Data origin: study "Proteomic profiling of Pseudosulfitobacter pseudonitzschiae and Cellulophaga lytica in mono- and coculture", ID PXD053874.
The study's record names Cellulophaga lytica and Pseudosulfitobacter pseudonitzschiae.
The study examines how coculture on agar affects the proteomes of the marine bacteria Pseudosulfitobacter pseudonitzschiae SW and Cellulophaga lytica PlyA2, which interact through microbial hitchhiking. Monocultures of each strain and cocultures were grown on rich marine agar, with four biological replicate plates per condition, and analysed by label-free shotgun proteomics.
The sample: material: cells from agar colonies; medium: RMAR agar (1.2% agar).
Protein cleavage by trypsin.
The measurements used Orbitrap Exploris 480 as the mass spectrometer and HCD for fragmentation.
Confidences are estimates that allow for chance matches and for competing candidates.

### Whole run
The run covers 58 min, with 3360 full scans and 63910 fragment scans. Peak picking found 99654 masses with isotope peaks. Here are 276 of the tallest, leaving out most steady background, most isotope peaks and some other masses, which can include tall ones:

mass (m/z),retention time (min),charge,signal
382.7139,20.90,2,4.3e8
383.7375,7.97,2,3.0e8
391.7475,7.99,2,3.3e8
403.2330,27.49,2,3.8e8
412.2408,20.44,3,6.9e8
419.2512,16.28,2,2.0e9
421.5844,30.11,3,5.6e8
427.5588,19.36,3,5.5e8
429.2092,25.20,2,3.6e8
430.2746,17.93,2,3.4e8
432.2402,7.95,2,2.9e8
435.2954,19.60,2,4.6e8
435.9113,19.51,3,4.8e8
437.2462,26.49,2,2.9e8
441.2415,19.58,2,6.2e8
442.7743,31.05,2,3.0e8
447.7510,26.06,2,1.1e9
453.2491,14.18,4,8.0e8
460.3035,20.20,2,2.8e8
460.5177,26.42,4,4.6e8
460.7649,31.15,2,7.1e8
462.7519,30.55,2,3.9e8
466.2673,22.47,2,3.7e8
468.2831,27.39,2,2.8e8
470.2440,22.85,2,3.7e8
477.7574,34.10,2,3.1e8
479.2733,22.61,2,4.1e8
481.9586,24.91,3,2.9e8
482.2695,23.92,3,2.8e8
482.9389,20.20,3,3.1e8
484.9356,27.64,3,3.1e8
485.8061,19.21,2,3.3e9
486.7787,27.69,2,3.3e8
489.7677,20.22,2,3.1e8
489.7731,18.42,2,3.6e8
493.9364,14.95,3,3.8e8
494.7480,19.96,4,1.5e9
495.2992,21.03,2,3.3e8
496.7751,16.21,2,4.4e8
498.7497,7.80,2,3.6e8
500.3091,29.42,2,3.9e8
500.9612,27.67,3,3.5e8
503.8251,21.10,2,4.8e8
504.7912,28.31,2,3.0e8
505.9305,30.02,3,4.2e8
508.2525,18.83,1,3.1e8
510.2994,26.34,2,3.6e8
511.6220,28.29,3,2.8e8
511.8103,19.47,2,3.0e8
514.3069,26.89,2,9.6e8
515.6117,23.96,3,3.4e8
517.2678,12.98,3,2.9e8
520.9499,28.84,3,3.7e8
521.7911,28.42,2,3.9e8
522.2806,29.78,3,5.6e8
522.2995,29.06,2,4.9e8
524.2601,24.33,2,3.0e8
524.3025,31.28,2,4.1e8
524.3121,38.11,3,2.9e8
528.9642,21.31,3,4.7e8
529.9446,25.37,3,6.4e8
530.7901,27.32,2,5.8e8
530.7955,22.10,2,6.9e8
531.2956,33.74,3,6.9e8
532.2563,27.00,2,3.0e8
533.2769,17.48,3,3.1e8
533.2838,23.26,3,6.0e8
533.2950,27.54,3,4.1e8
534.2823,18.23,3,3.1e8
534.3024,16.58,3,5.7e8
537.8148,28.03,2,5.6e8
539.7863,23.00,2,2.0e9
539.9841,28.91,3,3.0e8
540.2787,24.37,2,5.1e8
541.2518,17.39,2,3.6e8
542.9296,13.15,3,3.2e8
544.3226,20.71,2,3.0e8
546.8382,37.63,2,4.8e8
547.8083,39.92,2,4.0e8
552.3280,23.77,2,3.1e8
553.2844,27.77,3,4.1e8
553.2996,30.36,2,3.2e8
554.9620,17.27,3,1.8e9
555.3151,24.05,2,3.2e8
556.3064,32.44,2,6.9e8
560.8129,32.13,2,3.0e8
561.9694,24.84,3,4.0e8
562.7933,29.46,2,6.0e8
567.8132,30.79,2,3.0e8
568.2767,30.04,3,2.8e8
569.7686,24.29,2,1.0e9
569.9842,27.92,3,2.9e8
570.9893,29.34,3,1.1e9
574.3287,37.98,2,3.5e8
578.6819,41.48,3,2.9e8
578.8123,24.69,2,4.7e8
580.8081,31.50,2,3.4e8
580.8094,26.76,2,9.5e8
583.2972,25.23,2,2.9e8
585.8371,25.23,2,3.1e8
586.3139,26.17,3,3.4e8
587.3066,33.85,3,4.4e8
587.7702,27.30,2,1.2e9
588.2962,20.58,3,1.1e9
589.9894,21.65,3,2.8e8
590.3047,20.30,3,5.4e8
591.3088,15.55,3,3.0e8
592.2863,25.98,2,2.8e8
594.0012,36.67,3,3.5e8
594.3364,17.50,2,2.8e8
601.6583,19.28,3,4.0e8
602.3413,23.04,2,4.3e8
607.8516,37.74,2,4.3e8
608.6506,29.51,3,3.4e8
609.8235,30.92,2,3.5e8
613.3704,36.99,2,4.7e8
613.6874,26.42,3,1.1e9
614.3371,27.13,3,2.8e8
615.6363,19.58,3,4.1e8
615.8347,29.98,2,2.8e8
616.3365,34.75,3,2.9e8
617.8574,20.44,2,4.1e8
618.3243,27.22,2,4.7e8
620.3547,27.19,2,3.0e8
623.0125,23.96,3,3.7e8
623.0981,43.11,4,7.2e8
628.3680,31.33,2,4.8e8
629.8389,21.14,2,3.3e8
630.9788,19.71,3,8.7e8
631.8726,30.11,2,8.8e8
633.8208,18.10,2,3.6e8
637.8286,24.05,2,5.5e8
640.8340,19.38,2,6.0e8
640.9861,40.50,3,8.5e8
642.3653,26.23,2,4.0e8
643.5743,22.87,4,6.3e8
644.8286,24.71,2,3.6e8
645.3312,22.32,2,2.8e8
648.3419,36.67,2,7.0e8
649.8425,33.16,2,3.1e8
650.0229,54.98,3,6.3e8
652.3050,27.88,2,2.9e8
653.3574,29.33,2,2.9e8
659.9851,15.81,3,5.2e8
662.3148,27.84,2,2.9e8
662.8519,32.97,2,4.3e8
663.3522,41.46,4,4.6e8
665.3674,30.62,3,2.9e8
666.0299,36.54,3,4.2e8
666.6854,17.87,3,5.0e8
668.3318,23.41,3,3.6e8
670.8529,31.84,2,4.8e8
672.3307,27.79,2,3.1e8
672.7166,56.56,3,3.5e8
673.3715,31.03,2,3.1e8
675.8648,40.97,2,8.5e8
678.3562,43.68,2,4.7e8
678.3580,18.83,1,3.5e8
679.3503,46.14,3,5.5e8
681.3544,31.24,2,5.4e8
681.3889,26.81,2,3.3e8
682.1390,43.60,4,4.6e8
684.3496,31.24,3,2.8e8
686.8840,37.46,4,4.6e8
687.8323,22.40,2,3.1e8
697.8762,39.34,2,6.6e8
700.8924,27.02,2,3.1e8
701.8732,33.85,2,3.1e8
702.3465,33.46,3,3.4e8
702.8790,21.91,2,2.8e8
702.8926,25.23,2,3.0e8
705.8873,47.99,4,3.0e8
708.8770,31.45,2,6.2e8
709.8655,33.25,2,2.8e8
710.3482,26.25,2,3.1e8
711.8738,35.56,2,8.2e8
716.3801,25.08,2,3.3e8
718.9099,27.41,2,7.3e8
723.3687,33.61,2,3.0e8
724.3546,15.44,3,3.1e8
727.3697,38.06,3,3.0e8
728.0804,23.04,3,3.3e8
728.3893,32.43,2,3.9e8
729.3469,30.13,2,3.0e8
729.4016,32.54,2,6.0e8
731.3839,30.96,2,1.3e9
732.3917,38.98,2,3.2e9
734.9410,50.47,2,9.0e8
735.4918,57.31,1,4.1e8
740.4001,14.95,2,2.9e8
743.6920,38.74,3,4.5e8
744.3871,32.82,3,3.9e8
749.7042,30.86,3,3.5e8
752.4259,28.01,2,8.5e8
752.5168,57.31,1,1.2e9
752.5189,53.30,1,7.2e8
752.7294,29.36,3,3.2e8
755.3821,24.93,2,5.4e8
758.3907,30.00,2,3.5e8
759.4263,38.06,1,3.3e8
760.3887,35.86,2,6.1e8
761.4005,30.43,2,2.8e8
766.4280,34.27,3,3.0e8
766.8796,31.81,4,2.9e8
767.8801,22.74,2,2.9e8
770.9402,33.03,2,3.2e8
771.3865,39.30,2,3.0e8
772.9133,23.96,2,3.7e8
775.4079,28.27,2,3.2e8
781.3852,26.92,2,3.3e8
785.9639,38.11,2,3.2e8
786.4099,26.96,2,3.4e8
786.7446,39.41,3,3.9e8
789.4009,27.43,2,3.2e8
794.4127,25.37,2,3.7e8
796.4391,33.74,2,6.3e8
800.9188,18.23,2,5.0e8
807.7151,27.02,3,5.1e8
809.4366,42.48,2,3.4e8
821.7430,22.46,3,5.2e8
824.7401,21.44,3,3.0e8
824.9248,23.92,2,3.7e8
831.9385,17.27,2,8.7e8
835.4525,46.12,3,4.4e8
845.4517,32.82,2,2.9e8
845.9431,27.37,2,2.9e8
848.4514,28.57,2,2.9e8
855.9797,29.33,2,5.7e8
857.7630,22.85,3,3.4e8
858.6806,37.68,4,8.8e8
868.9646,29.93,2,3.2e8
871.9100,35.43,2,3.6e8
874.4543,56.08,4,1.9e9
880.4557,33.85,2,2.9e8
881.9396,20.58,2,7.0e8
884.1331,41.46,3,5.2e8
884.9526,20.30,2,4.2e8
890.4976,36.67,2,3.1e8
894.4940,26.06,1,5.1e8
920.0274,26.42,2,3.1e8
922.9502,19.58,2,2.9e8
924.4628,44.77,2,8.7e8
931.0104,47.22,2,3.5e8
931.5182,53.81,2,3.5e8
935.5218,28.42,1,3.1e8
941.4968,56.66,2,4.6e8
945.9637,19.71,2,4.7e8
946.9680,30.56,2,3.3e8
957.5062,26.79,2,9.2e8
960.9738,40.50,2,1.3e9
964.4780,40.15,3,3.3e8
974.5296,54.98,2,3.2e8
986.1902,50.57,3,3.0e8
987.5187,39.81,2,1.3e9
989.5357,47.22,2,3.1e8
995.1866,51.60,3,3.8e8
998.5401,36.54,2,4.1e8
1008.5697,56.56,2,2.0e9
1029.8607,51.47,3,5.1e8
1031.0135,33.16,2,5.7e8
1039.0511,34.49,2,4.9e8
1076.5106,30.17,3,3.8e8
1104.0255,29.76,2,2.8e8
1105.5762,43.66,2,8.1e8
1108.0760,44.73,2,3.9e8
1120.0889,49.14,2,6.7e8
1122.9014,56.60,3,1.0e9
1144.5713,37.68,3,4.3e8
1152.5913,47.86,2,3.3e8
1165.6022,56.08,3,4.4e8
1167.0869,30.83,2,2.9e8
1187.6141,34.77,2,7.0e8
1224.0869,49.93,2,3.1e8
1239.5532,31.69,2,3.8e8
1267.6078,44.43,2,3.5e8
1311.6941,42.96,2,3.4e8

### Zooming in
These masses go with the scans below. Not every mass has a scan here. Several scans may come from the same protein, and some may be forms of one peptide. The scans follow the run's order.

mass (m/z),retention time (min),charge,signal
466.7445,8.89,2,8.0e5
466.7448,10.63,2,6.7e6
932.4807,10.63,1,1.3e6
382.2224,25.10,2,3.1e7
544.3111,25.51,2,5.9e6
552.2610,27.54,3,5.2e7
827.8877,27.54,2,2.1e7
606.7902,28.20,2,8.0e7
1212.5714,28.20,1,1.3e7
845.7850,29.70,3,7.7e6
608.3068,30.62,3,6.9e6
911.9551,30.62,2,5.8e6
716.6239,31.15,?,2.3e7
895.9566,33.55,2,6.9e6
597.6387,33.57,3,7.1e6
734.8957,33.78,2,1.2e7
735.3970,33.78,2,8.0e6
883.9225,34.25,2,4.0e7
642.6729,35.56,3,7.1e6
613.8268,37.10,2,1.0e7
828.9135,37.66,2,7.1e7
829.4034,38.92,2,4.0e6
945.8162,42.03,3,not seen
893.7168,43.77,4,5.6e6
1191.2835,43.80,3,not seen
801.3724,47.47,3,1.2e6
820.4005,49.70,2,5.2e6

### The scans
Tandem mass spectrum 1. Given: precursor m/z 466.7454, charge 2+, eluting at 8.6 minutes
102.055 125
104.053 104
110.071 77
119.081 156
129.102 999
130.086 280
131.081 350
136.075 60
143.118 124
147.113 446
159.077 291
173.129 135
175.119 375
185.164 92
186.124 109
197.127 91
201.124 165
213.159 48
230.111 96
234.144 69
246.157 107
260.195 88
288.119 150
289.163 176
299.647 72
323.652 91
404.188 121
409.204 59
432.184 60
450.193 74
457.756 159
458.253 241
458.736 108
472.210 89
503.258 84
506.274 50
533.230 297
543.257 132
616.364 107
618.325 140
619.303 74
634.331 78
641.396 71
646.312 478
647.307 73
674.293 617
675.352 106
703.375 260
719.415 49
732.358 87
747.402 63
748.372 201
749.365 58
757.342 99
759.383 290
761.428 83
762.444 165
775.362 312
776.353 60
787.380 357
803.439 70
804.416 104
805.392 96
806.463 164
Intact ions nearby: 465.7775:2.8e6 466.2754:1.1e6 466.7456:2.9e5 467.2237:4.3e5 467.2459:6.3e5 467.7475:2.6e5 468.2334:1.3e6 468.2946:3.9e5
Ion assignments:
175.119 → y1+ +R
246.157 → y2+ +A
503.258 → y5+ +AAD
703.375 → y7+ +SL
230.111 → b2+ +TQ
Potential peptides:
#1 TQSLAADAR - strong, 90%

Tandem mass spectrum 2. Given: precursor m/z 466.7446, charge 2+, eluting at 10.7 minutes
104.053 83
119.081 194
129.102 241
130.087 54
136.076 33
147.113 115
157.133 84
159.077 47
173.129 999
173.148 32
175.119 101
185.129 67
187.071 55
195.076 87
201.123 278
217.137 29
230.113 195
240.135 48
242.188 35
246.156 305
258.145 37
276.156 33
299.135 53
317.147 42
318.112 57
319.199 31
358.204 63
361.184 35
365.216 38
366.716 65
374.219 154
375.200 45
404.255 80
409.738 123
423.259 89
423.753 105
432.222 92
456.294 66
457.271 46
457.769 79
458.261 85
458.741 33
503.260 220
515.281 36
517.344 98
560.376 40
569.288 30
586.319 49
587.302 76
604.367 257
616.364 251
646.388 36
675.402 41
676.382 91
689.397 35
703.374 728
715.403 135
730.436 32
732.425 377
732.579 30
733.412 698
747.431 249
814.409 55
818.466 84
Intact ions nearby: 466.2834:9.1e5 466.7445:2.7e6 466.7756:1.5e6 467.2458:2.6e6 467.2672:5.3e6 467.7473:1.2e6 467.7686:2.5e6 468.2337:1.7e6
Same precursor as scan 1, but 2 min later. Recurring here: scan 1's b2+, y1+, y2+, y5+ and y7+.
Ion assignments:
175.119 → y1+ +R
246.156 → y2+ +A
361.184 → y3+ +D
432.222 → y4+ +A
503.260 → y5+ +A
703.374 → y7+ +SL
230.113 → b2+ +TQ
317.147 → b3+ +S
814.409 → y8-NH3+
299.135 → b3-H2O+
Potential peptides:
#1 TQSLAADAR - very strong, 99%
Apparently also in the isolation window: SLGDKITAK [z=2] - y1+ 147.113, b2+ 201.123, b3+ 258.145, y3+ 319.199, y5+ 560.376, y6+ 675.402, b7+ 715.403, y7+ 732.425

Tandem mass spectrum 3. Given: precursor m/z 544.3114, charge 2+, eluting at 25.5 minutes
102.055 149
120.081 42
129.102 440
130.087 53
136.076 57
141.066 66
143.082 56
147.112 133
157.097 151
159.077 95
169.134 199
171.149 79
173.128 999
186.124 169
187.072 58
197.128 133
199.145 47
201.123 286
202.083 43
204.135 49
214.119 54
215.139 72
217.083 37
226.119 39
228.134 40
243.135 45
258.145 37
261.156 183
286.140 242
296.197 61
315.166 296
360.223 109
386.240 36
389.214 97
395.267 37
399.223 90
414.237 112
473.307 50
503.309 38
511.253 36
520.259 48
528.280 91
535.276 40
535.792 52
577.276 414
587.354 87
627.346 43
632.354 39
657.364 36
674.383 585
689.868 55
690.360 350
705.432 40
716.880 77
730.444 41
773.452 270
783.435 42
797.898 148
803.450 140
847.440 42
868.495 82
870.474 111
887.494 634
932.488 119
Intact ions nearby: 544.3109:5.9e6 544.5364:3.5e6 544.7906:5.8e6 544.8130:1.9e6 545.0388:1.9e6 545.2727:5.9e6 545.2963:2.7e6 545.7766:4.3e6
Ion assignments:
147.112 → y1+ +K
261.156 → y2+ +N
360.223 → y3+ +V
473.307 → y4+ +L
587.354 → y5+ +N
674.383 → y6+ +S
773.452 → y7+ +V
887.494 → y8+ +N
201.123 → b2+ +SL
315.166 → b3+ +N
414.237 → b4+ +V
129.102 → y1-H2O+
130.087 → y1-NH3+
870.474 → y8-NH3+
173.128 → a2+
386.240 → a4+
535.792 → parent-NH3++
186.124 → internal-NV-CO
202.083 → internal-SN
214.119 → internal-NV
228.134 → internal-LN
Potential peptides:
#1 SLNVSNLVNK - very strong, 99%

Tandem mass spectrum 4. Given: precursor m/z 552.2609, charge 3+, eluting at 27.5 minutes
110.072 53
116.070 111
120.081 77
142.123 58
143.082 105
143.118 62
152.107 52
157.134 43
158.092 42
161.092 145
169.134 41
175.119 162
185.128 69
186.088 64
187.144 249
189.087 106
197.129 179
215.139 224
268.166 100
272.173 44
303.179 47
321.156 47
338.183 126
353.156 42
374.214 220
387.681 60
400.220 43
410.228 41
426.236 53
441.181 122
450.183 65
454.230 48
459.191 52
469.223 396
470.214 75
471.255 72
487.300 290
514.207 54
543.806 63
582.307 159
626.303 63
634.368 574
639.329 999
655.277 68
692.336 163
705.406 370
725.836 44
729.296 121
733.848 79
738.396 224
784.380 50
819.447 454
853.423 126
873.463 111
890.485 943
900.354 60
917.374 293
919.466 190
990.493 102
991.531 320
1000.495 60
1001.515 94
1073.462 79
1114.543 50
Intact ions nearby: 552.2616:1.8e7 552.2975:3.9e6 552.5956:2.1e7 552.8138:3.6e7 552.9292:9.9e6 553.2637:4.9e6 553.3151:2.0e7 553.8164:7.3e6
Ion assignments:
175.119 → y1+ +R
338.183 → y2+ +Y
469.223 → y3+ +M
582.307 → y4+ +L
639.329 → y5+ +G
738.396 → y6+ +V
853.423 → y7+ +D
1000.495 → y8+ +F
1114.543 → y9+ +N
626.303 → y10++ +H
733.848 → y12++ +TN
189.087 → b2+ +ST
655.277 → b6+
917.374 → b8+ +FD
459.191 → b8++
1073.462 → b10+ +VG
158.092 → y1-NH3+
321.156 → y2-NH3+
900.354 → b8-NH3+
450.183 → b8-H2O++
161.092 → a2+
353.156 → internal-TNH
514.207 → internal-HNFD
110.072 → imm(H)
120.081 → imm(F)
Potential peptides:
#1 STTNHNFDVGLMYR - very strong, 99%
Apparently also in the isolation window: LTANAFLAQR [z=2] - b2+ 215.139, y2+ 303.179, y3+ 374.214, b4+ 400.220, b5+ 471.255, y4+ 487.300, y5+ 634.368, y6+ 705.406, y7+ 819.447, y8+ 890.485, y9+ 991.531

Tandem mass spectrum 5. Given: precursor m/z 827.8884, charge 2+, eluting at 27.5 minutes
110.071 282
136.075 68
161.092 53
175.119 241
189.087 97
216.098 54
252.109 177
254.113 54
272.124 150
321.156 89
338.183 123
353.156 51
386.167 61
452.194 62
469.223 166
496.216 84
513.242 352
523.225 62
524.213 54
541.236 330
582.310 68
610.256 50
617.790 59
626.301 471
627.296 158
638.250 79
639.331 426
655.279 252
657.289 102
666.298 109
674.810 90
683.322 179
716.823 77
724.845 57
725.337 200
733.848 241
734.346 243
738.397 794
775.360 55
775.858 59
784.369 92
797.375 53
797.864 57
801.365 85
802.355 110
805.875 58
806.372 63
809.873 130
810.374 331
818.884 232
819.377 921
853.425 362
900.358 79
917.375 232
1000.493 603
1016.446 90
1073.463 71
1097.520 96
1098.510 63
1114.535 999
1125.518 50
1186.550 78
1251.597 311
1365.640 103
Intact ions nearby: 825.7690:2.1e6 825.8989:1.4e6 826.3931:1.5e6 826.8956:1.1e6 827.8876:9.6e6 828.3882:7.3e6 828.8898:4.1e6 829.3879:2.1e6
Same neutral mass as scan 4, at another charge and at about the same time. The peaks in common include scan 4's y4+, y5+, y6+, y7+, y8+, y9+, y10++ and y12++.
Ion assignments:
175.119 → y1+ +R
338.183 → y2+ +Y
469.223 → y3+ +M
582.310 → y4+ +L
639.331 → y5+ +G
738.397 → y6+ +V
853.425 → y7+ +D
1000.493 → y8+ +F
1114.535 → y9+ +N
1251.597 → y10+ +H
626.301 → y10++
1365.640 → y11+ +N
683.322 → y11++
733.848 → y12++ +T
784.369 → y13++ +T
189.087 → b2+ +ST
541.236 → b5+ +TNH
655.279 → b6+ +N
802.355 → b7+ +F
917.375 → b8+ +D
1016.446 → b9+ +V
1073.463 → b10+ +G
1186.550 → b11+ +L
321.156 → y2-NH3+
452.194 → y3-NH3+
1097.520 → y9-NH3+
617.790 → y10-NH3++
674.810 → y11-NH3++
724.845 → y12-H2O++
725.337 → y12-NH3++
775.360 → y13-H2O++
775.858 → y13-NH3++
272.124 → b3-H2O+
386.167 → b4-H2O+
523.225 → b5-H2O+
524.213 → b5-NH3+
638.250 → b6-NH3+
161.092 → a2+
513.242 → a5+
818.884 → parent-H2O++
819.377 → parent-NH3++
216.098 → internal-TN
252.109 → internal-NH
353.156 → internal-TNH
110.071 → imm(H)
136.075 → imm(Y)
734.346 → y12++ isotope
Potential peptides:
#1 STTNHNFDVGLMYR - very strong, 99%

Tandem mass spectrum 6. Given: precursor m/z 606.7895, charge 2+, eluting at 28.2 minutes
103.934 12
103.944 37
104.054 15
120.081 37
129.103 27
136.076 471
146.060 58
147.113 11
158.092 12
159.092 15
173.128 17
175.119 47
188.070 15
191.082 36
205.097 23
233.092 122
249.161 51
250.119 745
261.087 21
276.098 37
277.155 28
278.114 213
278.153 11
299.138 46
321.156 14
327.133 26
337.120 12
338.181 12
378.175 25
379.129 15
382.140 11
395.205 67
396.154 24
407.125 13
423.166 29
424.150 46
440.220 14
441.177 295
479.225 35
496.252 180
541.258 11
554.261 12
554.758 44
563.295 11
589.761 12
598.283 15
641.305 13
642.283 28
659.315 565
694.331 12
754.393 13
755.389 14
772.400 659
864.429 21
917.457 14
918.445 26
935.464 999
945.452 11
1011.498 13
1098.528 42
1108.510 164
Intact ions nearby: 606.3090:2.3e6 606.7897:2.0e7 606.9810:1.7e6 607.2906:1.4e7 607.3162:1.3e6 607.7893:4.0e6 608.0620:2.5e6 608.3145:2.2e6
Ion assignments:
175.119 → y1+ +R
338.181 → y2+ +Y
395.205 → y3+ +G
496.252 → y4+ +T
659.315 → y5+ +Y
772.400 → y6+ +L
935.464 → y7+ +Y
1098.528 → y8+ +Y
278.114 → b2+ +NY
441.177 → b3+ +Y
554.261 → b4+ +L
158.092 → y1-NH3+
321.156 → y2-NH3+
378.175 → y3-NH3+
479.225 → y4-NH3+
641.305 → y5-H2O+
642.283 → y5-NH3+
754.393 → y6-H2O+
917.457 → y7-H2O+
918.445 → y7-NH3+
541.258 → y8-NH3++
261.087 → b2-NH3+
423.166 → b3-H2O+
424.150 → b3-NH3+
250.119 → a2+
249.161 → internal-YL-CO
277.155 → internal-YL
299.138 → internal-YY-CO
327.133 → internal-YY
440.220 → internal-YYL
136.076 → imm(Y)
Potential peptides:
#1 NYYLYTGYR - very strong, 99%

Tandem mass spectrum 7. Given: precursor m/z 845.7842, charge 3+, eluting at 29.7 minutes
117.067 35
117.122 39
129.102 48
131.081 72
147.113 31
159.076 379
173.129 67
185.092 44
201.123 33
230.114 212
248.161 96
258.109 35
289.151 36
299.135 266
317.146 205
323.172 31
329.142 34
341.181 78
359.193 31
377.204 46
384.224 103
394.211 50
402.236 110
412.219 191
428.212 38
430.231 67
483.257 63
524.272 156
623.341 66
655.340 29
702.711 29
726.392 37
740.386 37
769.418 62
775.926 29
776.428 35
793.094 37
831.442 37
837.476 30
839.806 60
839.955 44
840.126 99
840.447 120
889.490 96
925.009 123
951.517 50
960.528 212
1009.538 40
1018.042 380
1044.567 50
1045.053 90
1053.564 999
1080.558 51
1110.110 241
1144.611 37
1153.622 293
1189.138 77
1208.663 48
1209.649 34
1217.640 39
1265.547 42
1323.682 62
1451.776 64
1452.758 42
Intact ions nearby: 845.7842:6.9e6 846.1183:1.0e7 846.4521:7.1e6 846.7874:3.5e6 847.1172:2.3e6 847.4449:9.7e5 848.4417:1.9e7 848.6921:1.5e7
Ion assignments:
147.113 → y1+ +K
1451.776 → y13+
726.392 → y13++
889.490 → y16++ +RIG
925.009 → y17++ +A
1018.042 → y19++ +AD
1053.564 → y20++ +A
1110.110 → y21++ +L
1153.622 → y22++ +S
769.418 → y22+++
1217.640 → y23++ +Q
230.114 → b2+ +TQ
317.146 → b3+ +S
430.231 → b4+ +L
655.340 → b13++
1080.558 → b21++
129.102 → y1-H2O+
951.517 → y8-H2O+
1208.663 → y11-H2O+
1044.567 → y20-H2O++
1045.053 → y20-NH3++
1144.611 → y22-H2O++
299.135 → b3-H2O+
412.219 → b4-H2O+
483.257 → b5-H2O+
1009.538 → b10-H2O+
289.151 → a3+
402.236 → a4+
173.129 → internal-SL-CO
201.123 → internal-SL
258.109 → internal-AAD
Potential peptides:
#1 TQSLAADARIGN[Ammonia-loss]KSGLGLFLYNDK - very weak, 25%
#2 TQSLAADARIGNKSGLGLFLYN[Ammonia-loss]DK - very weak, 10%
#3 anything else - moderate, 65%

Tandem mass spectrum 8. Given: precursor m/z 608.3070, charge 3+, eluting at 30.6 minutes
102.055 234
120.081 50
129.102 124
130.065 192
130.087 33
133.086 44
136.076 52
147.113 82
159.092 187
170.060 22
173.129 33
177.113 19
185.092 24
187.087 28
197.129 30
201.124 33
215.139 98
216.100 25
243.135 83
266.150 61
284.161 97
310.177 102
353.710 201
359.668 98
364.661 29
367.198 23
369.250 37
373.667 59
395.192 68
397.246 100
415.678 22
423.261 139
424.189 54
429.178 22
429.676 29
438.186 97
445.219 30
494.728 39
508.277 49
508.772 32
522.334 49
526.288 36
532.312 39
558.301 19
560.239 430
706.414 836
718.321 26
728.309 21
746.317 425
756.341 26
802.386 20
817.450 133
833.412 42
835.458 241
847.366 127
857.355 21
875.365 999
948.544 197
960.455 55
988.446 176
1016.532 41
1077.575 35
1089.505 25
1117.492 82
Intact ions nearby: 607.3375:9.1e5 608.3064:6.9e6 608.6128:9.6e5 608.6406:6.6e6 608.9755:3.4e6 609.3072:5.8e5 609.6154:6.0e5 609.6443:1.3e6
Ion assignments:
147.113 → y1+ +K
310.177 → y2+ +Y
423.261 → y3+ +L
522.334 → y4+ +V
706.414 → y6+ +PS
353.710 → y6++
835.458 → y7+ +E
948.544 → y8+ +I
1077.575 → y9+ +E
445.219 → b4+
560.239 → b5+ +D
746.317 → b6+ +W
373.667 → b6++
875.365 → b7+ +E
438.186 → b7++
988.446 → b8+ +I
494.728 → b8++
1117.492 → b9+ +E
129.102 → y1-H2O+
130.087 → y1-NH3+
817.450 → y7-H2O+
728.309 → b6-H2O+
364.661 → b6-H2O++
857.355 → b7-H2O+
429.178 → b7-H2O++
429.676 → b7-NH3++
847.366 → a7+
960.455 → a8+
185.092 → internal-PS
215.139 → internal-EI-CO
243.135 → internal-EI
266.150 → internal-PSV-H2O
284.161 → internal-PSV
397.246 → internal-PSVL
102.055 → imm(E)
136.076 → imm(Y)
159.092 → imm(W)
Potential peptides:
#1 SRNSDWEIEPSVLYK - very strong, 99%

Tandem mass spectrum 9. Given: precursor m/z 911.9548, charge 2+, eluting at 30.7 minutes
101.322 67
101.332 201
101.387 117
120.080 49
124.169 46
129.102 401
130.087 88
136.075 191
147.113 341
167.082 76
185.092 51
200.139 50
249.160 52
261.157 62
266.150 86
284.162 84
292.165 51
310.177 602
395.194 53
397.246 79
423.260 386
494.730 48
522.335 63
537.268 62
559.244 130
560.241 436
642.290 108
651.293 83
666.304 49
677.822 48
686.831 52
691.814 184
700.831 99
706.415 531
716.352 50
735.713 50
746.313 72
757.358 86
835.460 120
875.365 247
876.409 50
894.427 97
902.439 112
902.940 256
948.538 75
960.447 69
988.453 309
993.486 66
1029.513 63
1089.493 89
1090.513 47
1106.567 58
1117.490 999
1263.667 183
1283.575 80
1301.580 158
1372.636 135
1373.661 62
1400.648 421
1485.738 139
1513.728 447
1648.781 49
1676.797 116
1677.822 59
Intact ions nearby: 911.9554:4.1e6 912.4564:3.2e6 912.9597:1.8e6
Same neutral mass as scan 8, in a different charge state and at about the same time. Shared peaks include scan 8's b9+, y1+, y2+, y3+, y4+, y6+, y7+ and y8+.
Ion assignments:
147.113 → y1+ +K
310.177 → y2+ +Y
423.260 → y3+ +L
522.335 → y4+ +V
706.415 → y6+ +PS
835.460 → y7+ +E
948.538 → y8+ +I
1263.667 → y10+ +WE
560.241 → b5+
746.313 → b6+ +W
875.365 → b7+ +E
988.453 → b8+ +I
494.730 → b8++
1117.490 → b9+ +E
559.244 → b9++
1301.580 → b11+ +PS
651.293 → b11++
1400.648 → b12+ +V
700.831 → b12++
1513.728 → b13+ +L
757.358 → b13++
1676.797 → b14+ +Y
129.102 → y1-H2O+
130.087 → y1-NH3+
292.165 → y2-H2O+
1283.575 → b11-H2O+
642.290 → b11-H2O++
691.814 → b12-H2O++
1089.493 → a9+
1485.738 → a13+
902.940 → parent-H2O++
167.082 → internal-PS-H2O
185.092 → internal-PS
266.150 → internal-PSV-H2O
284.162 → internal-PSV
397.246 → internal-PSVL
136.075 → imm(Y)
Potential peptides:
#1 SRNSDWEIEPSVLYK - very strong, 99%

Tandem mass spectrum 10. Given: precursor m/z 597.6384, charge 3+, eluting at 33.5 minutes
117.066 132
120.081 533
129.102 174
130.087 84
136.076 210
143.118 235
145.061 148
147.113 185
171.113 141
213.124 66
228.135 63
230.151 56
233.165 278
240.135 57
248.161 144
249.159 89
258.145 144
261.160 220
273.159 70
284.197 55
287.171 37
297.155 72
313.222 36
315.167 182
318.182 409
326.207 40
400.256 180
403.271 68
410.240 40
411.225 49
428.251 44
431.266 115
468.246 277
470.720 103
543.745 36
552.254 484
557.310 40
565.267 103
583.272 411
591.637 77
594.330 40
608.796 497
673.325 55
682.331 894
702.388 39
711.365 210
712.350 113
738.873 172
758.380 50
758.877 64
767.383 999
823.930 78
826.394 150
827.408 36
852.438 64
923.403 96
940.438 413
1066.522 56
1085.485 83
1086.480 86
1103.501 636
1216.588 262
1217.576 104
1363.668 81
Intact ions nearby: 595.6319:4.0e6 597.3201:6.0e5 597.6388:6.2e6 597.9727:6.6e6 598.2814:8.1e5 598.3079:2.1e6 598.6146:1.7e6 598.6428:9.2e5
Ion assignments:
147.113 → y1+ +K
248.161 → y2+ +T
411.225 → y3+ +Y
468.246 → y4+ +G
583.272 → y5+ +N[Deamidated]
711.365 → y6+ +K
826.394 → y7+ +D
940.438 → y8+ +N
470.720 → y8++
1103.501 → y9+ +Y
552.254 → y9++
1216.588 → y10+ +L
608.796 → y10++
682.331 → y11++ +F
738.873 → y12++ +L
767.383 → y13++ +G
823.930 → y14++ +L
852.438 → y15++ +G
145.061 → b2+ +SG
258.145 → b3+ +L
315.167 → b4+ +G
428.251 → b5+ +L
129.102 → y1-H2O+
130.087 → y1-NH3+
565.267 → y5-H2O+
923.403 → y8-NH3+
1085.485 → y9-H2O+
1086.480 → y9-NH3+
543.745 → y9-NH3++
673.325 → y11-H2O++
758.380 → y13-H2O++
758.877 → y13-NH3++
240.135 → b3-H2O+
297.155 → b4-H2O+
410.240 → b5-H2O+
557.310 → b6-H2O+
117.066 → a2+
230.151 → a3+
287.171 → a4+
400.256 → a5+
591.637 → parent-H2O+++
143.118 → internal-GL-CO
171.113 → internal-GL
228.135 → internal-GLG
233.165 → internal-LF-CO
261.160 → internal-LF
284.197 → internal-LGL
318.182 → internal-GLF
431.266 → internal-LGLF
120.081 → imm(F)
136.076 → imm(Y)
Potential peptides:
#1 SGLGLFLYNDKN[Deamidated]GYTK - very strong, 99%

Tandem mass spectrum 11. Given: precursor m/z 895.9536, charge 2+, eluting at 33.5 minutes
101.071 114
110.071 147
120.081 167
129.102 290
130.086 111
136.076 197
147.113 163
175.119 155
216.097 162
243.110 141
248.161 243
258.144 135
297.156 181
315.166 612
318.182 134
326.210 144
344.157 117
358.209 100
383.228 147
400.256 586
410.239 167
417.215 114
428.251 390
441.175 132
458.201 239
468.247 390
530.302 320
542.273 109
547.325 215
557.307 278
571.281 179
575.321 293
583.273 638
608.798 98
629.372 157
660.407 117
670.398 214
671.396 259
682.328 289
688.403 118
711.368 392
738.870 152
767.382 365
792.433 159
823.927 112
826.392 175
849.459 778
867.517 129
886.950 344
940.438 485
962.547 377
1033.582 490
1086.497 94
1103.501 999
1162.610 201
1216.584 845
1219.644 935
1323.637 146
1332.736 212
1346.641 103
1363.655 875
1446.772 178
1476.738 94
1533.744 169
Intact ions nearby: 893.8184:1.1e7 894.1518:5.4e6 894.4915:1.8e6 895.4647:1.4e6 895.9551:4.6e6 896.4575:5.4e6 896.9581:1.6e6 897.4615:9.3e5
The same neutral mass as scan 10, at another charge and at about the same time. The peaks in common include that scan's y8+, y9+, y10+, y10++, y11++, y12++, y13++ and y14++.
Ion assignments:
147.113 → y1+ +K
248.161 → y2+ +T
468.247 → y4+ +GY
583.273 → y5+ +N[Deamidated]
711.368 → y6+ +K
826.392 → y7+ +D
940.438 → y8+ +N
1103.501 → y9+ +Y
1216.584 → y10+ +L
608.798 → y10++
1363.655 → y11+ +F
682.328 → y11++
1476.738 → y12+ +L
738.870 → y12++
767.382 → y13++ +G
823.927 → y14++ +L
258.144 → b3+ +SGL
315.166 → b4+ +G
428.251 → b5+ +L
575.321 → b6+ +F
688.403 → b7+ +L
129.102 → y1-H2O+
130.086 → y1-NH3+
297.156 → b4-H2O+
410.239 → b5-H2O+
557.307 → b6-H2O+
670.398 → b7-H2O+
400.256 → a5+
547.325 → a6+
660.407 → a7+
886.950 → parent-H2O++
318.182 → internal-GLF
120.081 → imm(F)
136.076 → imm(Y)
Potential peptides:
#1 SGLGLFLYNDKN[Deamidated]GYTK - very strong, 99%

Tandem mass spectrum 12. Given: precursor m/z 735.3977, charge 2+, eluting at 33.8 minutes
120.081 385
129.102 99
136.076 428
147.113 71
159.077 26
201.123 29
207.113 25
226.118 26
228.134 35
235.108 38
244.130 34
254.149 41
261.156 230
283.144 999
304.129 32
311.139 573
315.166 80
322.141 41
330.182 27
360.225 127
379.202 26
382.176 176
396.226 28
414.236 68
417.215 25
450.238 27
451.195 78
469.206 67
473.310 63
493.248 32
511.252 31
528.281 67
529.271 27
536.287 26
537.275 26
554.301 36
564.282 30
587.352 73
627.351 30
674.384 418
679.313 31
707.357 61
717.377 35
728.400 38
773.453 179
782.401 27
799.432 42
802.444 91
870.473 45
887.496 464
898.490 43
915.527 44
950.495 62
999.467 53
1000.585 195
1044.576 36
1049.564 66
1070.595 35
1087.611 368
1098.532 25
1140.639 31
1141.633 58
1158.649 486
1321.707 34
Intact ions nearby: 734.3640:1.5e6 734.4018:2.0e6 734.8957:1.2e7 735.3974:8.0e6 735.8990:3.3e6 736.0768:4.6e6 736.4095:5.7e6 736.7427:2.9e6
Ion assignments:
147.113 → y1+ +K
261.156 → y2+ +N
360.225 → y3+ +V
473.310 → y4+ +L
587.352 → y5+ +N
674.384 → y6+ +S
773.453 → y7+ +V
887.496 → y8+ +N
1000.585 → y9+ +L
1087.611 → y10+ +S
1158.649 → y11+ +A
1321.707 → y12+ +Y
311.139 → b2+ +FY
382.176 → b3+ +A
469.206 → b4+ +S
129.102 → y1-H2O+
244.130 → y2-NH3+
870.473 → y8-NH3+
1070.595 → y10-NH3+
1140.639 → y11-H2O+
451.195 → b4-H2O+
564.282 → b5-H2O+
679.313 → b6-NH3+
283.144 → a2+
159.077 → internal-AS
201.123 → internal-SL
207.113 → internal-YA-CO
228.134 → internal-LN
235.108 → internal-YA
304.129 → internal-YAS-H2O
315.166 → internal-SLN
322.141 → internal-YAS
414.236 → internal-SLNV
120.081 → imm(F)
136.076 → imm(Y)
1141.633 → y11-H2O+ isotope
Potential peptides:
#1 FYASLNVSNLVNK isolated at M+1 - very strong, 99%

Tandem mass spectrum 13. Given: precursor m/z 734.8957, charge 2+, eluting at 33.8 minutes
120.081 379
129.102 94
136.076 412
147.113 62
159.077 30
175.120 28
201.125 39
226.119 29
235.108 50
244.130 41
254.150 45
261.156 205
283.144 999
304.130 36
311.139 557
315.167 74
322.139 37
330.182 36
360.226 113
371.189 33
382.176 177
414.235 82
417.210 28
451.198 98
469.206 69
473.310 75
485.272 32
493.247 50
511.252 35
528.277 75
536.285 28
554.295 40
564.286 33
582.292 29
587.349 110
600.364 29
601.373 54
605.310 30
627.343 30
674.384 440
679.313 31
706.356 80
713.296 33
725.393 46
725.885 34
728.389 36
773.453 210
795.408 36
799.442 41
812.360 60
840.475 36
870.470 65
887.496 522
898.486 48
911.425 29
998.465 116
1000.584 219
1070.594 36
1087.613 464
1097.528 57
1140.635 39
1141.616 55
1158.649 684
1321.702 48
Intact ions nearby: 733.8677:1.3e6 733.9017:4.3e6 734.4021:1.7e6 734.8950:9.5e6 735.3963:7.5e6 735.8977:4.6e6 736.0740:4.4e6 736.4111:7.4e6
Against scan 3, this peptide measures about 381.17 Da heavier. Recurring here: scan 3's y1+, y2+, y3+, y4+, y5+, y6+, y7+ and y8+. Shifted by that mass: that scan's b2+ to 582.292 (b5+ here), b4+ to 795.408 (b7+ here).
Ion assignments:
147.113 → y1+ +K
261.156 → y2+ +N
360.226 → y3+ +V
473.310 → y4+ +L
587.349 → y5+ +N
674.384 → y6+ +S
773.453 → y7+ +V
887.496 → y8+ +N
1000.584 → y9+ +L
1087.613 → y10+ +S
1158.649 → y11+ +A
1321.702 → y12+ +Y
311.139 → b2+ +FY
382.176 → b3+ +A
469.206 → b4+ +S
582.292 → b5+ +L
795.408 → b7+ +NV
129.102 → y1-H2O+
244.130 → y2-NH3+
870.470 → y8-NH3+
1070.594 → y10-NH3+
1140.635 → y11-H2O+
1141.616 → y11-NH3+
451.198 → b4-H2O+
564.286 → b5-H2O+
679.313 → b6-NH3+
283.144 → a2+
554.295 → a5+
725.885 → parent-H2O++
159.077 → internal-AS
201.125 → internal-SL
235.108 → internal-YA
304.130 → internal-YAS-H2O
315.167 → internal-SLN
322.139 → internal-YAS
414.235 → internal-SLNV
120.081 → imm(F)
136.076 → imm(Y)
Potential peptides:
#1 FYASLNVSNLVNK - very strong, 99%
Apparently also in the isolation window: LGAEVSVVEYMDR [z=2] - y1+ 175.120, y5+ 713.296, y6+ 812.360, y7+ 911.425, y8+ 998.465, y9+ 1097.528

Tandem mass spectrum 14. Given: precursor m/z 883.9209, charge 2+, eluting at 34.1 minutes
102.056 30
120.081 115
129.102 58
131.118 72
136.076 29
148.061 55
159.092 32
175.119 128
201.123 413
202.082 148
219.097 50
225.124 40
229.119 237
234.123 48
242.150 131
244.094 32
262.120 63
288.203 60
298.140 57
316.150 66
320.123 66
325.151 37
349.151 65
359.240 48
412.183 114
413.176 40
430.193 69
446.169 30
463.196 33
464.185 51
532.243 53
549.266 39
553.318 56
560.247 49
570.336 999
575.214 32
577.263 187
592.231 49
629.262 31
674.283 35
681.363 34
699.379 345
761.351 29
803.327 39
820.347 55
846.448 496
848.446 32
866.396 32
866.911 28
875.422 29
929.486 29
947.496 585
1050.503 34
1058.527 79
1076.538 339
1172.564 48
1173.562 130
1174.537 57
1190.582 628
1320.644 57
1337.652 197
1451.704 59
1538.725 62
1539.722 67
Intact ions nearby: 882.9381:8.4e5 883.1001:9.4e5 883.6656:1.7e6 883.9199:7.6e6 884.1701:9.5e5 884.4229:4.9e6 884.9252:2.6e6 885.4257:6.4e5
Ion assignments:
175.119 → y1+ +R
288.203 → y2+ +L
359.240 → y3+ +A
570.336 → y5+ +PN
699.379 → y6+ +E
846.448 → y7+ +F
947.496 → y8+ +T
1076.538 → y9+ +E
1190.582 → y10+ +N
1337.652 → y11+ +F
1451.704 → y12+ +N
1538.725 → y13+ +S
229.119 → b2+ +DI
316.150 → b3+ +S
430.193 → b4+ +N
577.263 → b5+ +F
820.347 → b7+ +NE
681.363 → y6-H2O+
929.486 → y8-H2O+
1058.527 → y9-H2O+
1172.564 → y10-H2O+
1173.562 → y10-NH3+
761.351 → y13-NH3++
298.140 → b3-H2O+
412.183 → b4-H2O+
674.283 → b6-NH3+
803.327 → b7-NH3+
201.123 → a2+
549.266 → a5+
202.082 → internal-SN
234.123 → internal-NF-CO
244.094 → internal-NE
262.120 → internal-NF
349.151 → internal-SNF
463.196 → internal-SNFN
102.056 → imm(E)
120.081 → imm(F)
1539.722 → y13+ isotope
Potential peptides:
#1 DISNFNETFEPNALR - very strong, 99%

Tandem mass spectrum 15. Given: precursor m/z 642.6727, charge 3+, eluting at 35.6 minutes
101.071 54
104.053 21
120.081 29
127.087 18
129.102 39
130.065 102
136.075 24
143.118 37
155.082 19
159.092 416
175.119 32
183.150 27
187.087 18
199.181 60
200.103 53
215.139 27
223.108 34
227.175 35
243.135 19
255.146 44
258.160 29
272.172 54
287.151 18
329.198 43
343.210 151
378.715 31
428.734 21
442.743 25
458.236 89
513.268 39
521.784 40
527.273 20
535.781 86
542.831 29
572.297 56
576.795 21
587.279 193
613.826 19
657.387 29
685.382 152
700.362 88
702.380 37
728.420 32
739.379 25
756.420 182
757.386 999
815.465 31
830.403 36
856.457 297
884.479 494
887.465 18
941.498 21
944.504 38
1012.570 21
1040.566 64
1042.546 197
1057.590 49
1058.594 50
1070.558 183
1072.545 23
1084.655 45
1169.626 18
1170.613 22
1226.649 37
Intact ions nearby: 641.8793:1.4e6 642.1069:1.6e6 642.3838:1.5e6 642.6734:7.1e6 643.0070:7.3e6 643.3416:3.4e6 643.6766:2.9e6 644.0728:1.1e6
Ion assignments:
175.119 → y1+ +R
272.172 → y2+ +P
343.210 → y3+ +A
458.236 → y4+ +D
587.279 → y5+ +E
700.362 → y6+ +I
757.386 → y7+ +G
856.457 → y8+ +V
428.734 → y8++
572.297 → b5+
685.382 → b6+ +L
756.420 → b7+ +A
378.715 → b7++
884.479 → b8+ +Q
442.743 → b8++
1070.558 → b9+ +W
535.781 → b9++
1169.626 → b10+ +V
1226.649 → b11+ +G
613.826 → b11++
255.146 → y2-NH3+
127.087 → b2-NH3++
527.273 → b9-NH3++
657.387 → a6+
728.420 → a7+
200.103 → internal-AQ
215.139 → internal-IE-CO
243.135 → internal-IE
101.071 → imm(Q)
104.053 → imm(M)
159.092 → imm(W)
Potential peptides:
#1 IRMNGLAQWVGIEDAPR - very strong, 99%

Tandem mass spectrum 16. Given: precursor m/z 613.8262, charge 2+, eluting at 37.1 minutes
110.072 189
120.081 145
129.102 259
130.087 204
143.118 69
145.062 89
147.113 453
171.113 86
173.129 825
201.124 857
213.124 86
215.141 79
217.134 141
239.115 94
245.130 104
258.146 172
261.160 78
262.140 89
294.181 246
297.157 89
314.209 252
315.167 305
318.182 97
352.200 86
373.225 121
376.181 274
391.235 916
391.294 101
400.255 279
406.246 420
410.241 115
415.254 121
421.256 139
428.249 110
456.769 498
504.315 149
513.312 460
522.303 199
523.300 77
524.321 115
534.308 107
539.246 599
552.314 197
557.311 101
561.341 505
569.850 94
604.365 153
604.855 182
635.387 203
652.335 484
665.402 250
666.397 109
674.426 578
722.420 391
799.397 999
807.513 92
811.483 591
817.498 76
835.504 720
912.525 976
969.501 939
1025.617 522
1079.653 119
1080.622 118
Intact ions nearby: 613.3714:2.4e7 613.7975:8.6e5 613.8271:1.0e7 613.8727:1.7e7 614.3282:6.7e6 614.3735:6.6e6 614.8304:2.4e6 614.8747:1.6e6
Compared with scan 11, the neutral mass is about 564.25 Da lighter. Shared peaks include that scan's b3+, b4+, b5+ and y1+. Shifted by that mass: scan 11's y7+ to 262.140 (y2+ here), y8+ to 376.181 (y3+ here), y9+ to 539.246 (y4+ here), y10+ to 652.335 (y5+ here), y11+ to 799.397 (y6+ here).
Ion assignments:
147.113 → y1+ +K
262.140 → y2+ +D
376.181 → y3+ +N
539.246 → y4+ +Y
652.335 → y5+ +L
799.397 → y6+ +F
969.501 → y8+ +GL
145.062 → b2+ +SG
258.146 → b3+ +L
315.167 → b4+ +G
428.249 → b5+ +L
129.102 → y1-H2O+
130.087 → y1-NH3+
297.157 → b4-H2O+
410.241 → b5-H2O+
557.311 → b6-H2O+
400.255 → a5+
318.182 → internal-GLF
120.081 → imm(F)
Potential peptides:
#1 SGLGLFLYNDK - very strong, 99%
Apparently also in the isolation window: SLLTHLGLPFK [z=2] - b2+ 201.124, y2+ 294.181, b3+ 314.209, y3+ 391.235, b4+ 415.254, y4+ 504.315, b5+ 552.314, y5+ 561.341, b6+ 665.402, y6+ 674.426, b7+ 722.420, y7+ 811.483, b8+ 835.504, y8+ 912.525, y9+ 1025.617

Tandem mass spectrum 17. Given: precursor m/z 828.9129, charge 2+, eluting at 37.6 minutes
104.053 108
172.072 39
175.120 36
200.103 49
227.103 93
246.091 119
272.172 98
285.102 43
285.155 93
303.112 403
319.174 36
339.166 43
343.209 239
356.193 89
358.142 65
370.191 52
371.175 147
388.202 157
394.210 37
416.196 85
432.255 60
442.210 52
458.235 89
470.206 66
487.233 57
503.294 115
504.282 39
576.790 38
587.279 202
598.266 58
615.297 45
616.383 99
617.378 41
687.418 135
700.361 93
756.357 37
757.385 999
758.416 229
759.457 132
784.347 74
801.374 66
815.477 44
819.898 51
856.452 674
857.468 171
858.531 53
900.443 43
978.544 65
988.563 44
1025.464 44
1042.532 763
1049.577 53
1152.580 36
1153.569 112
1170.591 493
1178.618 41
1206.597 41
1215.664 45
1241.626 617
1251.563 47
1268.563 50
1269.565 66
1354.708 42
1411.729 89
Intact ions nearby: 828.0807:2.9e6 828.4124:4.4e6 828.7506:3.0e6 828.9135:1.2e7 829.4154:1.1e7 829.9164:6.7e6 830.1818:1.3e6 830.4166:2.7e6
Against scan 15, this peptide measures about 269.19 Da lighter. Shared peaks include scan 15's y1+, y2+, y3+, y4+, y5+, y6+, y7+ and y8+. Shifted by that mass: scan 15's b5+ to 303.112 (b3+ here), b6+ to 416.196 (b4+ here), b7+ to 487.233 (b5+ here), b8+ to 615.297 (b6+ here), b9+ to 801.374 (b7+ here).
Ion assignments:
175.120 → y1+ +R
272.172 → y2+ +P
343.209 → y3+ +A
458.235 → y4+ +D
587.279 → y5+ +E
700.361 → y6+ +I
757.385 → y7+ +G
856.452 → y8+ +V
1042.532 → y9+ +W
1170.591 → y10+ +Q
1241.626 → y11+ +A
1354.708 → y12+ +L
1411.729 → y13+ +G
246.091 → b2+ +MN
303.112 → b3+ +G
416.196 → b4+ +L
487.233 → b5+ +A
615.297 → b6+ +Q
801.374 → b7+ +W
900.443 → b8+ +V
370.191 → y7-H2O++
1152.580 → y10-H2O+
1153.569 → y10-NH3+
576.790 → y10-H2O++
285.102 → b3-H2O+
470.206 → b5-NH3+
598.266 → b6-NH3+
784.347 → b7-NH3+
388.202 → a4+
819.898 → parent-H2O++
172.072 → internal-NG
200.103 → internal-AQ
285.155 → internal-NGL
356.193 → internal-NGLA
104.053 → imm(M)
Potential peptides:
#1 MNGLAQWVGIEDAPR - very strong, 99%
Apparently also in the isolation window: ADGNPNTHAFVGSPEMVAAIAISGR [z=3] - y3+ 319.174, y4+ 432.255, y5+ 503.294, y6+ 616.383, y7+ 687.418, y10+ 988.563, b13+ 1268.563

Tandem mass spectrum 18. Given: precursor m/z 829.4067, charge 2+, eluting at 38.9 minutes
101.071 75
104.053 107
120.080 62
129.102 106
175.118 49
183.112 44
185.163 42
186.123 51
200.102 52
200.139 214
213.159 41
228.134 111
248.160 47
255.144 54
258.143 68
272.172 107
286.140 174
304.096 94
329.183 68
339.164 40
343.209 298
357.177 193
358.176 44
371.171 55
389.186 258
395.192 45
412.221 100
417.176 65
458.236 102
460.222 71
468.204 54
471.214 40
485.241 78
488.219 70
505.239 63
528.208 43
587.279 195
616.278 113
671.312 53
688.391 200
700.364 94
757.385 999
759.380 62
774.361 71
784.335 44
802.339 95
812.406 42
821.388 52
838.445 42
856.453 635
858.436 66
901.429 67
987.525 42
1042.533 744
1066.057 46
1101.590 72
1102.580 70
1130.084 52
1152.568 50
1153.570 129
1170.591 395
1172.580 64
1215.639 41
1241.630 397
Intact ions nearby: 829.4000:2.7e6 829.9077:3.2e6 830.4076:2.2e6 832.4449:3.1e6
Against scan 17, this peptide measures about 0.99 Da heavier. Recurring here: scan 17's y4+, y5+, y6+, y7+, y8+, y9+, y10+ and y11+. Shifted by that mass: that scan's b3+ to 304.096, b4+ to 417.176, b5+ to 488.219, b6+ to 616.278, b8+ to 901.429.
Ion assignments:
175.118 → y1+ +R
272.172 → y2+ +P
343.209 → y3+ +A
458.236 → y4+ +D
587.279 → y5+ +E
700.364 → y6+ +I
757.385 → y7+ +G
856.453 → y8+ +V
1042.533 → y9+ +W
1170.591 → y10+ +Q
1241.630 → y11+ +A
304.096 → b3+ +MN[Deamidated]G
417.176 → b4+ +L
488.219 → b5+ +A
616.278 → b6+ +Q
901.429 → b8+ +WV
255.144 → y2-NH3+
838.445 → y8-H2O+
1153.570 → y10-NH3+
389.186 → a4+
460.222 → a5+
200.102 → internal-AQ
286.140 → internal-N[Deamidated]GL
357.177 → internal-N[Deamidated]GLA
101.071 → imm(Q)
104.053 → imm(M)
Potential peptides:
#1 MN[Deamidated]GLAQWVGIEDAPR - very strong, 98%

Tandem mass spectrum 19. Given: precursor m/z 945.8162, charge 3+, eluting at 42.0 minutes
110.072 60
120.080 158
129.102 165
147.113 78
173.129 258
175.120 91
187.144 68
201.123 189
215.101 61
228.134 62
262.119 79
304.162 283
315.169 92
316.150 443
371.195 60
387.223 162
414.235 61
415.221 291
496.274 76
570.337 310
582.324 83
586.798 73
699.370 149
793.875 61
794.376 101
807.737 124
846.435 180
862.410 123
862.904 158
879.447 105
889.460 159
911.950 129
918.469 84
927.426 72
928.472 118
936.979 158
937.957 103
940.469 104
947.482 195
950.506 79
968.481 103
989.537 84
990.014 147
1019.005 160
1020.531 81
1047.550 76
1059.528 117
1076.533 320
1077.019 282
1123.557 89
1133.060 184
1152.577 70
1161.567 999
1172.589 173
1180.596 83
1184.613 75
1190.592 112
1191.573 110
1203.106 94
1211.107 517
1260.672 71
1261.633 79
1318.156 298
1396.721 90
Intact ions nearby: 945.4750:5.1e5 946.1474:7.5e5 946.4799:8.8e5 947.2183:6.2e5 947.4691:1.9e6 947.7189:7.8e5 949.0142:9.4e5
Compared with scan 14, the neutral mass is about 1068.60 Da heavier. Recurring here: that scan's y1+, y5+, y6+, y7+, y8+, y9+ and y10+.
Ion assignments:
175.120 → y1+ +R
570.337 → y5+
699.370 → y6+ +E
846.435 → y7+ +F
947.482 → y8+ +T
1076.533 → y9+ +E
1190.592 → y10+ +N
1318.156 → y23++
201.123 → b2+ +SL
315.169 → b3+ +N
414.235 → b4+ +V
1184.613 → b11+
415.221 → y7-NH3++
1059.528 → y9-NH3+
1172.589 → y10-H2O+
586.798 → y10-H2O++
1203.106 → y21-NH3++
173.129 → a2+
316.150 → internal-DIS
120.080 → imm(F)
Potential peptides:
#1 SLNVSNLVNKDISNFNETFEPNALR - strong, 90%

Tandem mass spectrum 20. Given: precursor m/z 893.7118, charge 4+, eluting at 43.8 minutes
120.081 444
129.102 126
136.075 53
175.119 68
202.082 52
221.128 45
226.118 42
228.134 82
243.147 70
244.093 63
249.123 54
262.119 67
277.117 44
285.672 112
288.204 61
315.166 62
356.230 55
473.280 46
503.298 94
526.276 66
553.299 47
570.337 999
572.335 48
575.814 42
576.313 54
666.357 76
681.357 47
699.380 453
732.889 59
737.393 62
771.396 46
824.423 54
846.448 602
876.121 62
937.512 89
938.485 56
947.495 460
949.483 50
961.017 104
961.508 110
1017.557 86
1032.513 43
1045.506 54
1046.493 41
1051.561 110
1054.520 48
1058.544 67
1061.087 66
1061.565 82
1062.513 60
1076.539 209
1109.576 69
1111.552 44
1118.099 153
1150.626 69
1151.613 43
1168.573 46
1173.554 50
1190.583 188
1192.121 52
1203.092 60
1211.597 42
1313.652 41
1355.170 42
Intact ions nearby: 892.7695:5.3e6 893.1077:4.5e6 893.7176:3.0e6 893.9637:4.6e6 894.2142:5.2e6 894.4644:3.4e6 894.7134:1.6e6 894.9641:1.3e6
Compared with scan 19, this peptide measures about 736.39 Da heavier. The peaks in common include scan 19's y1+, y5+, y6+, y7+, y8+, y9+ and y10+. Moved by the same mass: scan 19's b2+ to 937.512 (b8+ here), b3+ to 1051.561 (b9+ here), b4+ to 1150.626 (b10+ here).
Ion assignments:
175.119 → y1+ +R
288.204 → y2+ +L
473.280 → y4+ +NA
570.337 → y5+ +P
285.672 → y5++
699.380 → y6+ +E
846.448 → y7+ +F
947.495 → y8+ +T
1076.539 → y9+ +E
1190.583 → y10+ +N
1054.520 → y18++
1211.597 → y21++ +SNL
228.134 → b2+ +IN
356.230 → b3+ +K
503.298 → b4+ +F
666.357 → b5+ +Y
737.393 → b6+ +A
824.423 → b7+ +S
937.512 → b8+ +L
1051.561 → b9+ +N
526.276 → b9++
1150.626 → b10+ +V
575.814 → b10++
732.889 → b13++ +SNL
961.017 → b17++
1017.557 → b18++ +I
1061.087 → b19++ +S
1118.099 → b20++ +N
553.299 → y5-NH3+
681.357 → y6-H2O+
1058.544 → y9-H2O+
1173.554 → y10-NH3+
1045.506 → y18-H2O++
1203.092 → y21-NH3++
243.147 → b4-H2O++
1109.576 → b20-NH3++
1355.170 → b24-NH3++
202.082 → internal-SN
221.128 → internal-TF-CO
244.093 → internal-NE
249.123 → internal-TF
262.119 → internal-NF
277.117 → internal-FE
315.166 → internal-SLN
120.081 → imm(F)
136.075 → imm(Y)
576.313 → b10++ isotope
Potential peptides:
#1 INKFYASLNVSNLVNKDISNFNETFEPNALR - very strong, 99%

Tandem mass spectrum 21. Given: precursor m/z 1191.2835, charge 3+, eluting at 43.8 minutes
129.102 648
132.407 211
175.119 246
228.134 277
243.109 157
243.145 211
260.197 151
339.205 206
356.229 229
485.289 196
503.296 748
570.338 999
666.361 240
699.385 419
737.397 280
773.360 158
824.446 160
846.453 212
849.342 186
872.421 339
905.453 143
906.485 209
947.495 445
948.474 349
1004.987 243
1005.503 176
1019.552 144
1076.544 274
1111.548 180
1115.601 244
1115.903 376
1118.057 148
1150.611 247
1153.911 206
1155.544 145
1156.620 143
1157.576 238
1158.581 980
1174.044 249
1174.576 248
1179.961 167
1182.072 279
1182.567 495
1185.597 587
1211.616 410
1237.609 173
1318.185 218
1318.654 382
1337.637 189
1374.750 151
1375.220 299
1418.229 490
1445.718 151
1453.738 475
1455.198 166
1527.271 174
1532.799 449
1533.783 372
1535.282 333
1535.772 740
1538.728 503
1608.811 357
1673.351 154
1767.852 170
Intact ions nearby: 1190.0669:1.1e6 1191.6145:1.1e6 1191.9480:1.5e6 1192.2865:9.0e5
Same neutral mass as scan 20, at another charge and at about the same time. Recurring here: that scan's b10+, y1+, y5+, y6+, y7+, y8+, y9+ and y21++.
Ion assignments:
175.119 → y1+ +R
570.338 → y5+
699.385 → y6+ +E
846.453 → y7+ +F
947.495 → y8+ +T
1076.544 → y9+ +E
1337.637 → y11+ +FN
1538.728 → y13+ +SN
1004.987 → y17++
1211.616 → y21++
1318.185 → y23++ +NV
1418.229 → y25++ +SL
1453.738 → y26++ +A
1535.282 → y27++ +Y
1608.811 → y28++ +F
228.134 → b2+ +IN
356.229 → b3+ +K
503.296 → b4+ +F
666.361 → b5+ +Y
737.397 → b6+ +A
824.446 → b7+ +S
1150.611 → b10+ +LNV
339.205 → b3-NH3+
485.289 → b4-H2O+
243.145 → b4-H2O++
1185.597 → parent-NH3+++
1535.772 → y27++ isotope
Potential peptides:
#1 INKFYASLNVSNLVNKDISNFNETFEPNALR - very strong, 99%

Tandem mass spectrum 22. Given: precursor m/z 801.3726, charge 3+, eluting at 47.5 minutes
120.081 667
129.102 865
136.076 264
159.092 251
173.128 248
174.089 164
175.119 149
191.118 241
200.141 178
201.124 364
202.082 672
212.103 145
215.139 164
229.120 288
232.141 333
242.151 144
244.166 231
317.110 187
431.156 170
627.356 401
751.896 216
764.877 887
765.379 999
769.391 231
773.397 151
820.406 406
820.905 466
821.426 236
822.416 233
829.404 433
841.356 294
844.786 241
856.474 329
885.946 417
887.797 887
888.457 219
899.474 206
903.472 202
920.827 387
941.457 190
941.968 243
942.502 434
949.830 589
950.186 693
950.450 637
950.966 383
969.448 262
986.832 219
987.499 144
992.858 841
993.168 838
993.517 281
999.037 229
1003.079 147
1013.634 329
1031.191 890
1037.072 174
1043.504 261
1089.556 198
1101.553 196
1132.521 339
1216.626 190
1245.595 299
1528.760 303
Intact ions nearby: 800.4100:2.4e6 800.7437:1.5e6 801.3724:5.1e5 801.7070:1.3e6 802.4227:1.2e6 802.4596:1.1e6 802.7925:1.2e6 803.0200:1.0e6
Ion assignments:
175.119 → y1+ +R
232.141 → y2+ +G
174.089 → y3++ +D
841.356 → y7+
969.448 → y8+ +K
1132.521 → y9+ +Y
1245.595 → y10+ +L
1528.760 → y13+ +PSV
764.877 → y13++
829.404 → y14++ +E
885.946 → y15++ +I
1043.504 → y17++ +WE
202.082 → b2+ +NS
317.110 → b3+ +D
820.406 → y14-H2O++
941.457 → y16-H2O++
431.156 → internal-DWE
120.081 → imm(F)
136.076 → imm(Y)
159.092 → imm(W)
765.379 → y13++ isotope
820.905 → y14-H2O++ isotope
Potential peptides:
#1 NSDWEIEPSVLYKMFESDGR - very strong, 99%

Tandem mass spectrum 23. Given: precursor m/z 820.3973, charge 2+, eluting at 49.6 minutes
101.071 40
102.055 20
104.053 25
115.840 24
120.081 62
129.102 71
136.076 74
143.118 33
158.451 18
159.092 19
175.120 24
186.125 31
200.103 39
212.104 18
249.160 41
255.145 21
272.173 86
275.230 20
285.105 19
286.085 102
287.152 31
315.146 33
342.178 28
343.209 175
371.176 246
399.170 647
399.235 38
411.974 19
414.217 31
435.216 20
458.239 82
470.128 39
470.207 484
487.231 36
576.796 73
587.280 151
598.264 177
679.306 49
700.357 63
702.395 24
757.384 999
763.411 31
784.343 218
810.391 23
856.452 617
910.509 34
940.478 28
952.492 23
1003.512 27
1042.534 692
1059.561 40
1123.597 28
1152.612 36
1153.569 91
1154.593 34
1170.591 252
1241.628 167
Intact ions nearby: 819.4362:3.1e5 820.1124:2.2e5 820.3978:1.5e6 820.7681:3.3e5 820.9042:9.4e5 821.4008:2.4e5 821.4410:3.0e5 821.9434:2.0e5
Compared with scan 17, the neutral mass is about 17.03 Da lighter. Recurring here: scan 17's y4+, y5+, y6+, y7+, y8+, y9+, y10+ and y11+. Shifted by that mass: that scan's b3+ to 286.085, b4+ to 399.170, b5+ to 470.207, b6+ to 598.264, b7+ to 784.343.
Ion assignments:
175.120 → y1+ +R
272.173 → y2+ +P
343.209 → y3+ +A
458.239 → y4+ +D
587.280 → y5+ +E
700.357 → y6+ +I
757.384 → y7+ +G
856.452 → y8+ +V
1042.534 → y9+ +W
1170.591 → y10+ +Q
1241.628 → y11+ +A
286.085 → b3+ +MN[Ammonia-loss]G
399.170 → b4+ +L
470.207 → b5+ +A
598.264 → b6+ +Q
784.343 → b7+ +W
255.145 → y2-NH3+
1153.569 → y10-NH3+
576.796 → y10-H2O++
371.176 → a4+
200.103 → internal-AQ
287.152 → internal-QW-CO
315.146 → internal-QW
414.217 → internal-QWV
101.071 → imm(Q)
102.055 → imm(E)
104.053 → imm(M)
159.092 → imm(W)
Potential peptides:
#1 MN[Ammonia-loss]GLAQWVGIEDAPR - moderate, 70%
#2 anything else - very weak, 30%

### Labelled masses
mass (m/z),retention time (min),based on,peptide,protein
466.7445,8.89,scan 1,TQSLAADAR,Putative membrane protein (F0RHA4)
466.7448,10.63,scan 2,TQSLAADAR,Putative membrane protein (F0RHA4)
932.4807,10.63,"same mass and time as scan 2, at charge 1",TQSLAADAR,Putative membrane protein (F0RHA4)
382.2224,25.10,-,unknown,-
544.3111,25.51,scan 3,SLNVSNLVNK,Putative membrane protein (F0RHA4)
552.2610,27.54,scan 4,STTNHNFDVGLMYR,Putative membrane protein (F0RHA4)
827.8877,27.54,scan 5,STTNHNFDVGLMYR,Putative membrane protein (F0RHA4)
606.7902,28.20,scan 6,NYYLYTGYR,Putative membrane protein (F0RHA4)
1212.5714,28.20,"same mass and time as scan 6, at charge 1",NYYLYTGYR,Putative membrane protein (F0RHA4)
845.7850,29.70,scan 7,TQSLAADARIGN[Ammonia-loss]KSGLGLFLYNDK (only a guess),"Putative membrane protein (F0RHA4), if the peptide is right"
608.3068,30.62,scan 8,SRNSDWEIEPSVLYK,Putative membrane protein (F0RHA4)
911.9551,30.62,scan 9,SRNSDWEIEPSVLYK,Putative membrane protein (F0RHA4)
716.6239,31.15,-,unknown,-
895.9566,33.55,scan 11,SGLGLFLYNDKN[Deamidated]GYTK,Putative membrane protein (F0RHA4)
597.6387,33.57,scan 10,SGLGLFLYNDKN[Deamidated]GYTK,Putative membrane protein (F0RHA4)
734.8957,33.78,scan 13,FYASLNVSNLVNK,Putative membrane protein (F0RHA4)
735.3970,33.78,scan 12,FYASLNVSNLVNK isolated at M+1,Putative membrane protein (F0RHA4)
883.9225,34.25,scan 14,DISNFNETFEPNALR,Putative membrane protein (F0RHA4)
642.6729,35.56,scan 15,IRMNGLAQWVGIEDAPR,Putative membrane protein (F0RHA4)
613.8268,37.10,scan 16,SGLGLFLYNDK,Putative membrane protein (F0RHA4)
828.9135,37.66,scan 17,MNGLAQWVGIEDAPR,Putative membrane protein (F0RHA4)
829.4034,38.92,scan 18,MN[Deamidated]GLAQWVGIEDAPR,Putative membrane protein (F0RHA4)
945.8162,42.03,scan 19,SLNVSNLVNKDISNFNETFEPNALR,Putative membrane protein (F0RHA4)
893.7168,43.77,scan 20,INKFYASLNVSNLVNKDISNFNETFEPNALR,Putative membrane protein (F0RHA4)
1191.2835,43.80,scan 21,INKFYASLNVSNLVNKDISNFNETFEPNALR,Putative membrane protein (F0RHA4)
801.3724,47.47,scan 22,NSDWEIEPSVLYKMFESDGR,Putative membrane protein (F0RHA4)
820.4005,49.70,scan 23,MN[Ammonia-loss]GLAQWVGIEDAPR (uncertain),"Putative membrane protein (F0RHA4), if the peptide is right"

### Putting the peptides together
- Scans 1, 2, 3, 4, 5, 6, 8, 9, 10, 11, 12, 13, 14, 15, 16, 17, 18, 19, 20, 21 and 22: 14 peptides of Putative membrane protein (Celly_1318, F0RHA4). These scans cover residues 51-76, 81-96, 151-204 and 208-229 of its 317 residues. Scans 7 and 23 may belong here too.